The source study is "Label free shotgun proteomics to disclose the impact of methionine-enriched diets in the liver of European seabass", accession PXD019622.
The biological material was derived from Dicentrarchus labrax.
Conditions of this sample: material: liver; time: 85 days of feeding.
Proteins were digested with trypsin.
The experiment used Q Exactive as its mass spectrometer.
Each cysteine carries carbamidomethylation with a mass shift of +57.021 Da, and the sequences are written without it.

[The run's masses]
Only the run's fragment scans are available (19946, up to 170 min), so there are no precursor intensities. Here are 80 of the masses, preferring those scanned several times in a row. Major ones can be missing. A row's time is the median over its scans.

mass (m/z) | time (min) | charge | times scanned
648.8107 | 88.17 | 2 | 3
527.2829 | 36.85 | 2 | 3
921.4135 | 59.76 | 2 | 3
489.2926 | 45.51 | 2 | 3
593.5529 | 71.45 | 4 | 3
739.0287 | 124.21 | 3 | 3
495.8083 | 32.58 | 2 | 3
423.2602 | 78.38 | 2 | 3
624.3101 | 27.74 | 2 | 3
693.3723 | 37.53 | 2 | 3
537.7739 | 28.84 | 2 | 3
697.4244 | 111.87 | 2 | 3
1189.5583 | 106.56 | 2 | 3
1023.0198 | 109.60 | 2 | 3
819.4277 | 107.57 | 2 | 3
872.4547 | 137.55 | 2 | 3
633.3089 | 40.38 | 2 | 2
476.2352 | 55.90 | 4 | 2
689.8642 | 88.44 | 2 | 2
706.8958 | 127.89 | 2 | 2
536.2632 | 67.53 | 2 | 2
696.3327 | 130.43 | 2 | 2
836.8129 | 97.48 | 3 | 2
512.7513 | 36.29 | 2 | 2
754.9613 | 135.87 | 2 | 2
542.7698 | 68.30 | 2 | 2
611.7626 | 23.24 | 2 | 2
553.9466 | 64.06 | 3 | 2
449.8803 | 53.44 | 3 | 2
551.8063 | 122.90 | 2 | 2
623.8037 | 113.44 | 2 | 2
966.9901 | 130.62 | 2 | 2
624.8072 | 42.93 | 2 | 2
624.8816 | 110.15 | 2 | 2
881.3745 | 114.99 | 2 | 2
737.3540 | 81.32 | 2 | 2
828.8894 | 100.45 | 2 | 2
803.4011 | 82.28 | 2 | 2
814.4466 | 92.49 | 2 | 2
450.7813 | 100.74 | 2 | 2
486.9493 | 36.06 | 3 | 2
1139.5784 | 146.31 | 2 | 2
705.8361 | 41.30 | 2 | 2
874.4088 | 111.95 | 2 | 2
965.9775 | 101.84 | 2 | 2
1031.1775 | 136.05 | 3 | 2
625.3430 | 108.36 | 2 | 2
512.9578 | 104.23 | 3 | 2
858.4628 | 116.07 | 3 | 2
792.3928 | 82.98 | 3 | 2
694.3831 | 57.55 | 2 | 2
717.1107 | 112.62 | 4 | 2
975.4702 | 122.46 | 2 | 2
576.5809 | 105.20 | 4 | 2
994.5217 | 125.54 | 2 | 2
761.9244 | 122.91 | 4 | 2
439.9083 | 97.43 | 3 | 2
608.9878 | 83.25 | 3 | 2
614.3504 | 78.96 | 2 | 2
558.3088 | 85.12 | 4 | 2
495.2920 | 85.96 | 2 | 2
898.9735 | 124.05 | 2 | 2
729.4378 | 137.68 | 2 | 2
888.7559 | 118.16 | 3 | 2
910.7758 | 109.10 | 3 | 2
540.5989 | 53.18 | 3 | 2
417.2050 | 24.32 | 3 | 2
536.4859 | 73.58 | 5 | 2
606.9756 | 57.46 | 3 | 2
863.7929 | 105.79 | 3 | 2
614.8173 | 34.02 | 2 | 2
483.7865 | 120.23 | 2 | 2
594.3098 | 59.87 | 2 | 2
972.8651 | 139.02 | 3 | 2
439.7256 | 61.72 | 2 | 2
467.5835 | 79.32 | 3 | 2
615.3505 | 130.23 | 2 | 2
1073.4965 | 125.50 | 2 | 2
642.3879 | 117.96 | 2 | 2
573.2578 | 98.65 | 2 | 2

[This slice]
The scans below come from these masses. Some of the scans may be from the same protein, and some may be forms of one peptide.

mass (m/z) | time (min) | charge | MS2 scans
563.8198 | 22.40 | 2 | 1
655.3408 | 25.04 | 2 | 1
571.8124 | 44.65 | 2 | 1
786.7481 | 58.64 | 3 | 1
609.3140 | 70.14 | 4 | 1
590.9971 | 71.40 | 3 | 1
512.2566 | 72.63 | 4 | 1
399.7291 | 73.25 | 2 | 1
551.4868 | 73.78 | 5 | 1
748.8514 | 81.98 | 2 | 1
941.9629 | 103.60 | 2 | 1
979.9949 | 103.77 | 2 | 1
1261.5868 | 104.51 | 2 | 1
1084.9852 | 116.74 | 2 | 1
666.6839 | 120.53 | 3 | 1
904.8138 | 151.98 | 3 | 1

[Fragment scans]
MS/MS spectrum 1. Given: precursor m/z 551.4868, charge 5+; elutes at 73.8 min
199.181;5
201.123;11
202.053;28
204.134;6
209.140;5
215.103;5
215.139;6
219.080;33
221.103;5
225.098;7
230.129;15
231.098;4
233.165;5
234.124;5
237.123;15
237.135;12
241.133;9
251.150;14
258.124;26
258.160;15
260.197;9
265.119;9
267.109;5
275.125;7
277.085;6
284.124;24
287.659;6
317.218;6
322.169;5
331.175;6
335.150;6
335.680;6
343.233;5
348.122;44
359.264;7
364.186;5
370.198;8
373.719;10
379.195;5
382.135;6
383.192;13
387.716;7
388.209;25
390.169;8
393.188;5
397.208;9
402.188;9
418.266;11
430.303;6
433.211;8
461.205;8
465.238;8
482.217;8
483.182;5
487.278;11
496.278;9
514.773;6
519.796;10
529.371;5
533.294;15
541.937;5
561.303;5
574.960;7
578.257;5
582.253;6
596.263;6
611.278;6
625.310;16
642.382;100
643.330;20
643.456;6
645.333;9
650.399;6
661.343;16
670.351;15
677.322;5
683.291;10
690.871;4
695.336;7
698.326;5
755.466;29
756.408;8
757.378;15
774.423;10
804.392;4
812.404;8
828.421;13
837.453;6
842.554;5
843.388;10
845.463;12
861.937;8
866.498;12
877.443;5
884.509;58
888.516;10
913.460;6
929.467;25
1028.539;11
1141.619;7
Likeliest peptide: LHHVSSLAWVDEHTLVTASHDASIK (secure, 99%)
Protein: WD repeat-containing protein 1 (WDR1, E6ZG03)
Peak labels: {"929.47": "y9+", "388.21": "b3+", "643.33": "b6-H2O+", "661.34": "b6+", "757.38": "y7+", "533.29": "y5+", "670.35": "y6+", "251.15": "b2+", "828.42": "y8+", "845.46": "b8+", "1028.54": "y10+", "418.27": "y4+", "487.28": "b4+", "201.12": "y4-NH3++", "774.42": "b7+", "260.20": "y2+", "812.40": "y15++", "861.94": "y16++", "756.41": "b7-H2O+", "465.24": "y9++", "370.20": "b3-H2O+", "1141.62": "y11+", "574.96": "y16+++", "387.72": "b7++", "382.14": "internal DEH", "335.68": "y6++", "331.18": "b6++", "514.77": "y10++", "287.66": "b5++", "379.20": "y7++", "322.17": "b6-H2O++", "483.18": "internal DEHT", "541.94": "y15+++"}
Probable second peptide in the scan: AM[Oxidation]ELPADVIK, 2+, precursor 551.79. Ions: b2+ 219.08, b3+ 348.12, y3+ 359.26, b4+ 461.21, y6+ 642.38, y7+ 755.47, b8+ 843.39, y8+ 884.51

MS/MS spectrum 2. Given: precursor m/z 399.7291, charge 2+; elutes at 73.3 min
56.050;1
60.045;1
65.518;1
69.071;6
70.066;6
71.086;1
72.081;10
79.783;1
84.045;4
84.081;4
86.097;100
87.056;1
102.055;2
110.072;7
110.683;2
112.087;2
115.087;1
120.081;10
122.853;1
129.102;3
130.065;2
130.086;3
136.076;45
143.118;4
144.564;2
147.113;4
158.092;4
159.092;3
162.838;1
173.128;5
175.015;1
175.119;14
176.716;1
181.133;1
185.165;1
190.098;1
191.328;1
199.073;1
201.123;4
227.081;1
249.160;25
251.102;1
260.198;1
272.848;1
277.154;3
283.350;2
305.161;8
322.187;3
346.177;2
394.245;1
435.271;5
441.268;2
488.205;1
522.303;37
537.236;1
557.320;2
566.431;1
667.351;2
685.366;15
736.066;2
Likeliest peptide: none found

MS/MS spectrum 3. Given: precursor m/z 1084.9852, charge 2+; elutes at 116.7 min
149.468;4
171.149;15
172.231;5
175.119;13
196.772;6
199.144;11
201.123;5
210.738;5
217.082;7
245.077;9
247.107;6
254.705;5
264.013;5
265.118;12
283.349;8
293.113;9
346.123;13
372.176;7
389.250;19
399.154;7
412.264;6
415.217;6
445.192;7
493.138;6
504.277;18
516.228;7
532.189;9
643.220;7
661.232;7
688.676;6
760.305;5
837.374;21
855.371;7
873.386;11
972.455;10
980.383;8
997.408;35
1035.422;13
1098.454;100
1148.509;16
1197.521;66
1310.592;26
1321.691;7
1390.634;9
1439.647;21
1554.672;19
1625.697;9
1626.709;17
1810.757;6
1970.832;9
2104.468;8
Likeliest peptide: VVTDEADELVTCSMDDTLR (secure, 99%)
Protein: WD repeat-containing protein 1 (WDR1, E6ZG03)
Peak labels: {"1098.45": "y9+", "1197.52": "y10+", "997.41": "y8+", "837.37": "y7+", "1439.65": "y12+", "389.25": "y3+", "1554.67": "y13+", "504.28": "y4+", "1626.71": "y14+ isotope", "171.15": "a2+", "175.12": "y1+", "346.12": "internal TDE", "199.14": "b2+", "972.46": "b9+", "245.08": "internal DE", "1625.70": "y14+", "1970.83": "y17+", "980.38": "y8-NH3+", "445.19": "internal VTDE", "217.08": "internal TD", "415.22": "b4+", "201.12": "internal VT"}

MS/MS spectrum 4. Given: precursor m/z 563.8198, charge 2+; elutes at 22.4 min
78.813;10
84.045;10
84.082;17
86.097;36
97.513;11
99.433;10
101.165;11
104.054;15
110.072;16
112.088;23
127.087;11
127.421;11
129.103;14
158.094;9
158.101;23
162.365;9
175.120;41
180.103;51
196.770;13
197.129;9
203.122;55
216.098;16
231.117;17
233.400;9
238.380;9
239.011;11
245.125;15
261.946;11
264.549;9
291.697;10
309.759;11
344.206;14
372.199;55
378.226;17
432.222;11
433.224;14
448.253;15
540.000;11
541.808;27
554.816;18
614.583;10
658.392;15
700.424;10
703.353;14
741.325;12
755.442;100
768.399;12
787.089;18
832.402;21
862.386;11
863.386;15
Likeliest peptide: TNRPPISVSR (secure, 99%)
Protein: Ribosomal protein L18 (rpl18, A0A8C4E2J4)
Peak labels: {"755.44": "y7+", "372.20": "b3+", "175.12": "y1+", "86.10": "immonium L/I", "112.09": "immonium R-NH3", "554.82": "precursor-H2O++", "378.23": "y7++", "216.10": "b2+", "658.39": "y6+", "245.13": "y2-NH3+", "448.25": "y4+", "344.21": "a3+", "158.09": "y1-NH3+"}

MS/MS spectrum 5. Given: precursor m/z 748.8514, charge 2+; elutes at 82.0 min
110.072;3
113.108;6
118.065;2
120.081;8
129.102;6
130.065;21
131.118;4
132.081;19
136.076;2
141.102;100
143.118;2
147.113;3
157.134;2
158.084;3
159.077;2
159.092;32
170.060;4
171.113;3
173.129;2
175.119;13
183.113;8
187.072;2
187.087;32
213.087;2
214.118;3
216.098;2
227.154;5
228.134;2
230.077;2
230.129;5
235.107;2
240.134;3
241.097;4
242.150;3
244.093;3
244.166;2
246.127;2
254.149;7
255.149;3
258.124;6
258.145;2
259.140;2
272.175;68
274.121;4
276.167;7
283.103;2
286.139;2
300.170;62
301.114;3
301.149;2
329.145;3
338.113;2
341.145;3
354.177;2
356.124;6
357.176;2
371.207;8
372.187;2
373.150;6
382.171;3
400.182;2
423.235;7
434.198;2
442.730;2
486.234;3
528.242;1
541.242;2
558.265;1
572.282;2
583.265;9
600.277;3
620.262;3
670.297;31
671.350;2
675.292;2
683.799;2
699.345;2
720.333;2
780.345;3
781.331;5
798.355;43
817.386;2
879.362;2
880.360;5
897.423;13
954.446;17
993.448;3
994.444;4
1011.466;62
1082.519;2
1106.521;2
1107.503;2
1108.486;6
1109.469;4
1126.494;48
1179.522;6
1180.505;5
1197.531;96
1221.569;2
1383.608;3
Likeliest peptide: LWADGGVQSCFTR (secure, 99%)
Protein: Guanine nucleotide-binding protein G(i) subunit alpha-2 (LOC127371272, A0A8C4FFE8)
Peak labels: {"1197.53": "y11+", "272.18": "a2+", "1011.47": "y9+", "300.17": "b2+", "1126.49": "y10+", "798.36": "y6+", "159.09": "immonium W", "670.30": "y5+", "954.45": "y8+", "897.42": "y7+", "175.12": "y1+", "583.27": "y4+", "120.08": "immonium F", "371.21": "b3+", "423.24": "y3+", "276.17": "y2+", "258.12": "internal WA", "1108.49": "y10-H2O+", "373.15": "internal WAD", "1179.52": "y11-H2O+", "1180.51": "y11-NH3+", "781.33": "y6-NH3+", "230.13": "internal WA-CO", "994.44": "y9-NH3+", "1109.47": "y10-NH3+", "486.23": "b4+", "244.09": "internal ADG", "329.15": "internal DGGV", "780.35": "y6-H2O+", "1383.61": "y12+", "600.28": "b6+", "993.45": "y9-H2O+", "301.11": "internal ADGG", "214.12": "internal GGV", "230.08": "internal DGG", "372.19": "internal GVQS", "228.13": "internal VQ", "683.80": "y12-NH3++", "671.35": "a7+", "159.08": "internal AD-CO", "187.07": "internal AD", "572.28": "a6+", "699.35": "b7+", "259.14": "y2-NH3+", "216.10": "internal QS"}

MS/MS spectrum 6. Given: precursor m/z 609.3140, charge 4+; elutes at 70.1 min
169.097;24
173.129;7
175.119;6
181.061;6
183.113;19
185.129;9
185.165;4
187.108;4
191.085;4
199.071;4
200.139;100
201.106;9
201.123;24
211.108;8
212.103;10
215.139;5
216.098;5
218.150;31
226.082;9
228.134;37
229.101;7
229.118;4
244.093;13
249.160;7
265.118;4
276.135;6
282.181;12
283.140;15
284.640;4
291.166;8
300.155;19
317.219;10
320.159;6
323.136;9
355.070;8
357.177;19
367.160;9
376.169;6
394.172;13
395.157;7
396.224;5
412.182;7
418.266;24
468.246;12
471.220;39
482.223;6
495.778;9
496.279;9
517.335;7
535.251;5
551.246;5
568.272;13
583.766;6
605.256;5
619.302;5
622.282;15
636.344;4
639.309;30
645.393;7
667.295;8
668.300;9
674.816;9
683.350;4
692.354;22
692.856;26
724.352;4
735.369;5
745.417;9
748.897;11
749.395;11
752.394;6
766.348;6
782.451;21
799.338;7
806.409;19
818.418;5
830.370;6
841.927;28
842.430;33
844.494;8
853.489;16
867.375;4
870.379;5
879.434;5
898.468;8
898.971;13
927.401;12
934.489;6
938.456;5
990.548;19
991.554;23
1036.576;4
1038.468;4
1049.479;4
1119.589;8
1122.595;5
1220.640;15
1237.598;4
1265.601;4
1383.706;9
Likeliest peptide: NIENPAIADIYTEHAHQVTVAK (secure, 99%)
Protein: WD repeat-containing protein 1 (WDR1, E6ZG03)
Peak labels: {"200.14": "a2+", "471.22": "b4+", "228.13": "b2+", "842.43": "y15++ isotope", "218.15": "y2+", "639.31": "b6+", "841.93": "y15++", "692.86": "y12++ isotope", "169.10": "internal PA", "201.12": "y2-NH3+", "418.27": "y4+", "991.55": "y9+ isotope", "692.35": "y12++", "782.45": "y7+", "990.55": "y9+", "300.16": "internal IAD", "806.41": "y14++", "357.18": "b3+", "853.49": "y8+", "622.28": "b6-NH3+", "1220.64": "y11+", "283.14": "internal NPA", "568.27": "b5+", "244.09": "internal EN", "898.97": "y16++ isotope", "468.25": "internal PAIAD", "282.18": "internal PAI", "749.40": "y13++ isotope", "748.90": "y13++", "317.22": "y3+", "212.10": "internal NP", "496.28": "y9++ isotope", "1383.71": "y12+", "226.08": "internal EN-H2O", "495.78": "y9++", "185.13": "internal AI", "1119.59": "y10+", "898.47": "y16++", "211.11": "b2-NH3+", "517.34": "y5+", "645.39": "y6+", "412.18": "internal ENPA", "752.39": "b7+", "551.25": "b5-NH3+", "396.22": "internal NPAI", "938.46": "b9+", "216.10": "internal EN-CO", "735.37": "b7-NH3+", "265.12": "internal YT", "683.35": "y12-H2O++", "229.12": "internal DI"}

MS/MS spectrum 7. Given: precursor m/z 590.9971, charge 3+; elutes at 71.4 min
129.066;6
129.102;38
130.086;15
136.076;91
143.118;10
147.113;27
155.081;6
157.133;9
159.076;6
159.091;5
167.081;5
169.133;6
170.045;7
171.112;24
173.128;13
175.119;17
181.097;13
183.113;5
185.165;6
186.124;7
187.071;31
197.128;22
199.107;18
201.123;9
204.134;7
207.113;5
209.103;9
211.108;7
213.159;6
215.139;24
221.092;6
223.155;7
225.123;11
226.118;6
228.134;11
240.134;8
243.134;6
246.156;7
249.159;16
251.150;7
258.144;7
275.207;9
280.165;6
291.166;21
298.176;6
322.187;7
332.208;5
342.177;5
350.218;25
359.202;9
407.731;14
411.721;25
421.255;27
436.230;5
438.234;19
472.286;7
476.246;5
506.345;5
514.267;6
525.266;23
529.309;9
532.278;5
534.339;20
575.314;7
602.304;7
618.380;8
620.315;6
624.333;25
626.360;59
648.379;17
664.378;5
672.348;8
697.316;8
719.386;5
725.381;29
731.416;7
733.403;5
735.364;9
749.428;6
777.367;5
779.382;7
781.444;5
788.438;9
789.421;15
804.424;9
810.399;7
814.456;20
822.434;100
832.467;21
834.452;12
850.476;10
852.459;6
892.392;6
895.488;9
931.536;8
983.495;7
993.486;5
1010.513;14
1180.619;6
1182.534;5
Likeliest peptide: IVHALNTTVPTVSFSGK (secure, 99%)
Protein: Protein MIX23 (CCDC58, E6ZIU1)
Peak labels: {"822.43": "y8+", "129.10": "y1-H2O+", "725.38": "y7+", "421.26": "b4+", "147.11": "y1+", "350.22": "b3+", "411.72": "y8++", "624.33": "y6+", "525.27": "y5+", "291.17": "y3+", "832.47": "b8-H2O+", "534.34": "b5+", "438.23": "y4+", "648.38": "b6+", "130.09": "y1-NH3+", "850.48": "b8+", "804.42": "y8-H2O+", "931.54": "b9-H2O+", "731.42": "b7-H2O+", "322.19": "internal HAL", "186.12": "y2-H2O+", "211.11": "y4-NH3++", "204.13": "y2+", "749.43": "b7+", "213.16": "b2+", "280.17": "internal TVP-H2O", "185.17": "a2+", "298.18": "internal TVP", "436.23": "internal HALN", "332.21": "b3-H2O+", "506.35": "a5+", "532.28": "internal PTVSF"}
Probable second peptide in the scan: HIVLSGGSTMYPGLPSR, 3+, precursor 591.31. Ions: y1+ 175.12, b2+ 251.15, y3+ 359.20, y4+ 472.29, y5+ 529.31, y6+ 626.36, b7+ 664.38, y7+ 789.42, b9+ 852.46, b10+ 983.50

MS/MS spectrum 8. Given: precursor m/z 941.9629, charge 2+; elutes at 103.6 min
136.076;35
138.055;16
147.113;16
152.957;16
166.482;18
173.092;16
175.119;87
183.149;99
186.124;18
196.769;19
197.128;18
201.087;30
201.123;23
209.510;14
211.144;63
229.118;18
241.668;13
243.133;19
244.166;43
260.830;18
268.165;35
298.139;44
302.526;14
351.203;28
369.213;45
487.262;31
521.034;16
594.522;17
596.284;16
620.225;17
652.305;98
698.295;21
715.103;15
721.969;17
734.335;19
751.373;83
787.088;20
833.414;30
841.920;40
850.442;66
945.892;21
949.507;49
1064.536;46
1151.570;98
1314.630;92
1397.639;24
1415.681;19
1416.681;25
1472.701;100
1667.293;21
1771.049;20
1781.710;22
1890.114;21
Likeliest peptide: AEPLGTYSDVVVGGTFDR (secure, 99%)
Protein: Bifunctional coenzyme A synthase (COASY, E6ZHF6)
Peak labels: {"1472.70": "y14+", "183.15": "internal PL-CO", "1151.57": "y11+", "652.31": "y6+", "1314.63": "y12+", "175.12": "y1+", "751.37": "y7+", "850.44": "y8+", "211.14": "internal PL", "949.51": "y9+", "1064.54": "y10+", "369.21": "internal PLGT", "298.14": "b3+", "841.92": "y16++", "268.17": "internal PLG", "136.08": "immonium Y", "201.09": "b2+", "833.41": "y8-NH3+", "1416.68": "y13+ isotope", "1415.68": "y13+", "173.09": "a2+"}

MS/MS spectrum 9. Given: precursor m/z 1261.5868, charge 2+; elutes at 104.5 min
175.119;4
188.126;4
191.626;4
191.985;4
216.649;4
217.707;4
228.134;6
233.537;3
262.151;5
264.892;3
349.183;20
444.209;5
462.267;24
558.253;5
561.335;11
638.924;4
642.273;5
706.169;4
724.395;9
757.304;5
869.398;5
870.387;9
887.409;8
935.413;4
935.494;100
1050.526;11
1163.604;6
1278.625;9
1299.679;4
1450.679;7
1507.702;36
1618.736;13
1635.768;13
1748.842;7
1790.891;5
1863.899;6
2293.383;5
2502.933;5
Likeliest peptide: TDLNSENLQGGDDLDPNYVLSSR (secure, 99%)
Protein: creatine kinase (LOC127368380, A0A8P4KK16)
Peak labels: {"935.49": "y8+", "1507.70": "y14+", "462.27": "y4+", "349.18": "y3+", "1618.74": "y15-NH3+", "1635.77": "y15+", "1050.53": "y9+", "561.34": "y5+", "1278.63": "y11+", "724.40": "y6+", "870.39": "b8-NH3+", "887.41": "b8+", "1450.68": "y13+", "1748.84": "y16+", "1163.60": "y10+", "228.13": "internal LN", "757.30": "b7-NH3+", "642.27": "b6-H2O+", "262.15": "y2+", "869.40": "b8-H2O+", "444.21": "b4+", "175.12": "y1+"}

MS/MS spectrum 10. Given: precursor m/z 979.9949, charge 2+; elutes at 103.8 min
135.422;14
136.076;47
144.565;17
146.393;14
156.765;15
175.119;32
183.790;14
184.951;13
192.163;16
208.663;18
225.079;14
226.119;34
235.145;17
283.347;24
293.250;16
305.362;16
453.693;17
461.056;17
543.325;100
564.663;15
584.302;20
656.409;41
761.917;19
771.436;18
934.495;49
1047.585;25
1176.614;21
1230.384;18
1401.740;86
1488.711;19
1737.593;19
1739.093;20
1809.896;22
Likeliest peptide: AGVSQDPQEIYDIPASLR (probable, 90%)
Protein: Breast cancer anti-estrogen resistance protein 1 (bcar1, A0A8C4GPX5)
Peak labels: {"543.33": "y5+", "1401.74": "y12+", "934.50": "y8+", "136.08": "immonium Y", "656.41": "y6+", "226.12": "internal PQ", "175.12": "y1+", "1047.59": "y9+", "1176.61": "y10+", "771.44": "y7+"}

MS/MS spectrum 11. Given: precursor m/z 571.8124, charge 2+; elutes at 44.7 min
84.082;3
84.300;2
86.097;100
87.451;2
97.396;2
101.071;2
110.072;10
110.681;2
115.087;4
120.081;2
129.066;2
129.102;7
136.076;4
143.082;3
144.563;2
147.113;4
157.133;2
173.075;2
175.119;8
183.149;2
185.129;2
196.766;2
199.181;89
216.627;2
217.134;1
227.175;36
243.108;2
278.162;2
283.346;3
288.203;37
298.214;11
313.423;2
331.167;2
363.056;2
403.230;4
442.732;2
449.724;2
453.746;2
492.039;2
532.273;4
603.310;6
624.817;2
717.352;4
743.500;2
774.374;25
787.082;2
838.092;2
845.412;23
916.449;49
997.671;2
Likeliest peptide: LIAAGNAEDLR (secure, 99%)
Protein: Carnitine O-palmitoyltransferase 2, mitochondrial (cpt2, A0A8C4GJM7)
Peak labels: {"86.10": "immonium L/I", "199.18": "a2+", "916.45": "y9+", "288.20": "y2+", "227.18": "b2+", "774.37": "y7+", "845.41": "y8+", "298.21": "b3+", "175.12": "y1+", "603.31": "y5+", "717.35": "y6+", "115.09": "internal AA-CO", "403.23": "y3+", "532.27": "y4+", "143.08": "internal AA", "129.07": "internal AG", "157.13": "internal IA-CO", "101.07": "internal AG-CO", "243.11": "internal AGN", "185.13": "internal IA", "449.72": "y9-H2O++"}

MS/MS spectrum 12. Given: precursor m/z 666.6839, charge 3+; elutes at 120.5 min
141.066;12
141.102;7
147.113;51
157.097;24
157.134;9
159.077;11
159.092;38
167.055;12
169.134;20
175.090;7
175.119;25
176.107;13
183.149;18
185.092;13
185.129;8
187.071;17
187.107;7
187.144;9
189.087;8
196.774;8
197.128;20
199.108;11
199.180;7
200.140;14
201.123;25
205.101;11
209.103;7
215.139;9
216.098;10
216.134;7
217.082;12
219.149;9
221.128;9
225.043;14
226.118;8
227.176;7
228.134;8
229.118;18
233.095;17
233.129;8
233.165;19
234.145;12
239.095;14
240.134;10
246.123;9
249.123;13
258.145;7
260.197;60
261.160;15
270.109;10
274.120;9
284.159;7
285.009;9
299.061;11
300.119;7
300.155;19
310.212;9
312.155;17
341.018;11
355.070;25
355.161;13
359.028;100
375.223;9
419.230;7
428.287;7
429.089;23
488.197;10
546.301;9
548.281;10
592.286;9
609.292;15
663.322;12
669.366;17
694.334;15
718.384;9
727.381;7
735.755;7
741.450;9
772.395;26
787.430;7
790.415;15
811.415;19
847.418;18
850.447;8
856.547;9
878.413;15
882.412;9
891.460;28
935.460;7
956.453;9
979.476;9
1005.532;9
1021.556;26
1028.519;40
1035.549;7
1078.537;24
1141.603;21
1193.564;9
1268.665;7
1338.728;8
Likeliest peptide: ADIFVDPVLHTACALDIK (probable, 85%); or ADIFVDPVLHTACALDLK (outside chance, 10%)
Protein: Golgi apparatus protein 1 (glg1a, A0A8C4H8F3)
Peak labels for the leading candidate: {"260.20": "y2+", "147.11": "y1+", "1028.52": "y9+", "891.46": "y8+", "772.40": "y7-H2O+", "1141.60": "y10+", "300.16": "b3+", "187.07": "b2+", "312.16": "internal VDP", "669.37": "y12++", "790.42": "y7+", "159.08": "a2+", "375.22": "y3+", "310.21": "internal PVL"}

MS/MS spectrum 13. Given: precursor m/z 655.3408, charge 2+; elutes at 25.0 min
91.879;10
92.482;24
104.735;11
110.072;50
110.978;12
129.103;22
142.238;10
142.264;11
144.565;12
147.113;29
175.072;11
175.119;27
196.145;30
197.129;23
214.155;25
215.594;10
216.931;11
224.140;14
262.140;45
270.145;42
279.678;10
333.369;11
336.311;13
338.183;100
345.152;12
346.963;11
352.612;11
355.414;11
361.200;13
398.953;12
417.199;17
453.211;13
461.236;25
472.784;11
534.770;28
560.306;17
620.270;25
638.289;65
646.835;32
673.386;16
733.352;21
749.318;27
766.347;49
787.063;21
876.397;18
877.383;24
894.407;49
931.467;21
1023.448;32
Likeliest peptide: QLHEELVAQDK (secure, 99%)
Protein: Carnitine O-palmitoyltransferase 2, mitochondrial (cpt2, A0A8C4GJM7)
Peak labels: {"110.07": "immonium H", "262.14": "y2+", "646.84": "precursor-NH3++", "147.11": "y1+", "534.77": "y9++", "214.16": "a2+", "620.27": "b5-NH3+", "461.24": "y4+", "129.10": "y1-H2O+", "931.47": "y8+", "733.35": "b6-NH3+", "560.31": "y5+", "673.39": "y6+", "224.14": "b2-H2O+", "361.20": "b3-H2O+"}

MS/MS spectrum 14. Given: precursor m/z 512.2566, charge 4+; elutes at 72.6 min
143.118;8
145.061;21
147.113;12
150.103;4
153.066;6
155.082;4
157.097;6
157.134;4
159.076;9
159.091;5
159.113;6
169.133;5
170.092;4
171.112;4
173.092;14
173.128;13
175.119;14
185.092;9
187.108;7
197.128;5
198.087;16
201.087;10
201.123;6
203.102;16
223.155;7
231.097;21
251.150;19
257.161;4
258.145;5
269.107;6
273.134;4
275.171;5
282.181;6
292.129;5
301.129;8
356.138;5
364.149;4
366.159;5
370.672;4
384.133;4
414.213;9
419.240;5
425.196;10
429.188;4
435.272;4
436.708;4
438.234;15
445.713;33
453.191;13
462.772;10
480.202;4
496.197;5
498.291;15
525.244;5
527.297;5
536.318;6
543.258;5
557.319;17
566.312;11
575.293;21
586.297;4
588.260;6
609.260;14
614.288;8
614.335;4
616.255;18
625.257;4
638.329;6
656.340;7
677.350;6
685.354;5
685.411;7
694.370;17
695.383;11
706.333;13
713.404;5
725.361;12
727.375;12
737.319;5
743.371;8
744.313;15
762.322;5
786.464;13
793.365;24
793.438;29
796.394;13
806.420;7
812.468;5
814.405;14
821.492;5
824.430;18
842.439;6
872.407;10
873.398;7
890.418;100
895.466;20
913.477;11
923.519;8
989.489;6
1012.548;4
Likeliest peptide: GSAEYLHLSVVPSMHYQK (secure, 99%)
Protein: Carnitine O-palmitoyltransferase 2, mitochondrial (cpt2, A0A8C4GJM7)
Peak labels: {"890.42": "y7+", "445.71": "y7++", "793.37": "y6+", "575.29": "y4+", "145.06": "b2+", "616.26": "internal PSMHY", "198.09": "b3-H2O+", "438.23": "y3+", "744.31": "internal PSMHYQ", "706.33": "y5+", "453.19": "internal PSMH", "147.11": "y1+", "872.41": "y7-H2O+", "414.21": "internal YLH", "873.40": "y7-NH3+", "842.44": "y14-H2O++", "989.49": "y8+", "543.26": "internal EYLH", "258.15": "y2-NH3+", "356.14": "internal SMH", "275.17": "y2+", "527.30": "internal YLHL", "364.15": "internal AEY", "257.16": "y2-H2O+", "436.71": "y7-H2O++", "429.19": "internal HYQ", "370.67": "b7-H2O++"}

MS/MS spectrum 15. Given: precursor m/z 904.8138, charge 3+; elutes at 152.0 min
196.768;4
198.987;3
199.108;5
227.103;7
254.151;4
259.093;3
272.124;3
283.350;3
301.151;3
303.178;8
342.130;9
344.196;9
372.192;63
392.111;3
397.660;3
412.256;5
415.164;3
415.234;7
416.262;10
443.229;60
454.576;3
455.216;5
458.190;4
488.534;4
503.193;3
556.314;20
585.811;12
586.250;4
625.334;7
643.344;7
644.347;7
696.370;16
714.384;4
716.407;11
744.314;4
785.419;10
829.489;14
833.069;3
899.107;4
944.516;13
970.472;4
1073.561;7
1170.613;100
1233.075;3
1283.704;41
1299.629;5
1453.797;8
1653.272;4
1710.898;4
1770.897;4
Likeliest peptide: QLFALSAAAEEQGILPEDLSNVIQR (probable, 90%)
Protein: Guanine nucleotide-binding protein G(i) subunit alpha-2 (LOC127371272, A0A8C4FFE8)
Peak labels: {"1170.61": "y10+", "372.19": "b3-NH3+", "443.23": "b4-NH3+", "1283.70": "y11+", "556.31": "b5-NH3+", "829.49": "y7+", "944.52": "y8+", "585.81": "y10++", "716.41": "y6+", "416.26": "y3+", "785.42": "b8-NH3+", "342.13": "internal PED", "1453.80": "y13+", "303.18": "y2+", "1073.56": "y9+", "643.34": "b6-NH3+", "227.10": "internal PE", "1299.63": "b13-NH3+", "455.22": "internal LPED", "199.11": "internal PE-CO", "412.26": "internal QGIL", "714.38": "b7-NH3+", "458.19": "internal AEEQ", "1710.90": "y15+", "259.09": "internal EE", "301.15": "internal SNV", "272.12": "internal AAE"}

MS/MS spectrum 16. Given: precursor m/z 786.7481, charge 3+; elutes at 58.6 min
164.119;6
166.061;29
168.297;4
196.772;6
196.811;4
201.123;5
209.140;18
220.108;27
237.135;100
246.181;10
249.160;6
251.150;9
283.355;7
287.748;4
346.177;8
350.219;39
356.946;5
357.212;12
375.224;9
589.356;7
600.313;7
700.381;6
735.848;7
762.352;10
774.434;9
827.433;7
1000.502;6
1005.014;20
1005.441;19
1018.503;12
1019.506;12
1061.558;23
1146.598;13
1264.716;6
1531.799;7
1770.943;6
Likeliest peptide: VHLYSVQGNTLKDEGQTIEVK (secure, 99%)
Protein: WD repeat-containing protein 1 (WDR1, E6ZG03)
Peak labels: {"237.14": "b2+", "350.22": "b3+", "1061.56": "y19++", "1005.01": "y18++", "209.14": "a2+", "1146.60": "y10+", "1019.51": "y9+ isotope", "1018.50": "y9+", "357.21": "y3-H2O+", "246.18": "y2+", "375.22": "y3+", "251.15": "internal HL", "774.43": "y7+", "589.36": "y5+", "1531.80": "y14+", "600.31": "b5+", "827.43": "b7+", "700.38": "y6-NH3+", "1000.50": "y9-H2O+"}

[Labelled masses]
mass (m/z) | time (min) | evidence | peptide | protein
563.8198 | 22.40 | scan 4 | TNRPPISVSR | rpl18
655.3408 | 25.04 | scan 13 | QLHEELVAQDK | cpt2
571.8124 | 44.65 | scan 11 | LIAAGNAEDLR | cpt2
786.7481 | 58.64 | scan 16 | VHLYSVQGNTLKDEGQTIEVK | WDR1
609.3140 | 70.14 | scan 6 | NIENPAIADIYTEHAHQVTVAK | WDR1
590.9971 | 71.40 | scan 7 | IVHALNTTVPTVSFSGK | CCDC58
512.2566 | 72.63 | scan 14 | GSAEYLHLSVVPSMHYQK | cpt2
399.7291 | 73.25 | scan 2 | unlabelled | -
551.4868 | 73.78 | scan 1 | LHHVSSLAWVDEHTLVTASHDASIK | WDR1
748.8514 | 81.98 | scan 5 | LWADGGVQSCFTR | Guanine nucleotide-binding protein G(i) subunit alpha-2 (A0A8C4FFE8)
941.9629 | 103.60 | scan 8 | AEPLGTYSDVVVGGTFDR | COASY
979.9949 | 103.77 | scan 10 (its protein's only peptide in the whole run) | AGVSQDPQEIYDIPASLR | bcar1 (rests on one peptide)
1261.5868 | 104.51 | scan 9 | TDLNSENLQGGDDLDPNYVLSSR | creatine kinase (A0A8P4KK16)
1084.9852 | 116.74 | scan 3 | VVTDEADELVTCSMDDTLR | WDR1
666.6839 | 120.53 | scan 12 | ADIFVDPVLHTACALDIK | glg1a
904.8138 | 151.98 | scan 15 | QLFALSAAAEEQGILPEDLSNVIQR | Guanine nucleotide-binding protein G(i) subunit alpha-2 (A0A8C4FFE8)

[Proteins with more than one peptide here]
- Scans 1, 3, 6 and 16: 4 peptides of WD repeat-containing protein 1 (WDR1, E6ZG03). These scans cover residues 44-65, 377-395, 475-495 and 582-606 of its 612 residues.
- Scans 5 and 15: 2 peptides of Guanine nucleotide-binding protein G(i) subunit alpha-2 (LOC127371272, A0A8C4FFE8). These scans cover residues 120-157 of its 369 residues.
- Scans 11, 13 and 14: 3 peptides of Carnitine O-palmitoyltransferase 2, mitochondrial (cpt2, A0A8C4GJM7). These scans cover residues 39-56, 103-113 and 315-325 of its 666 residues.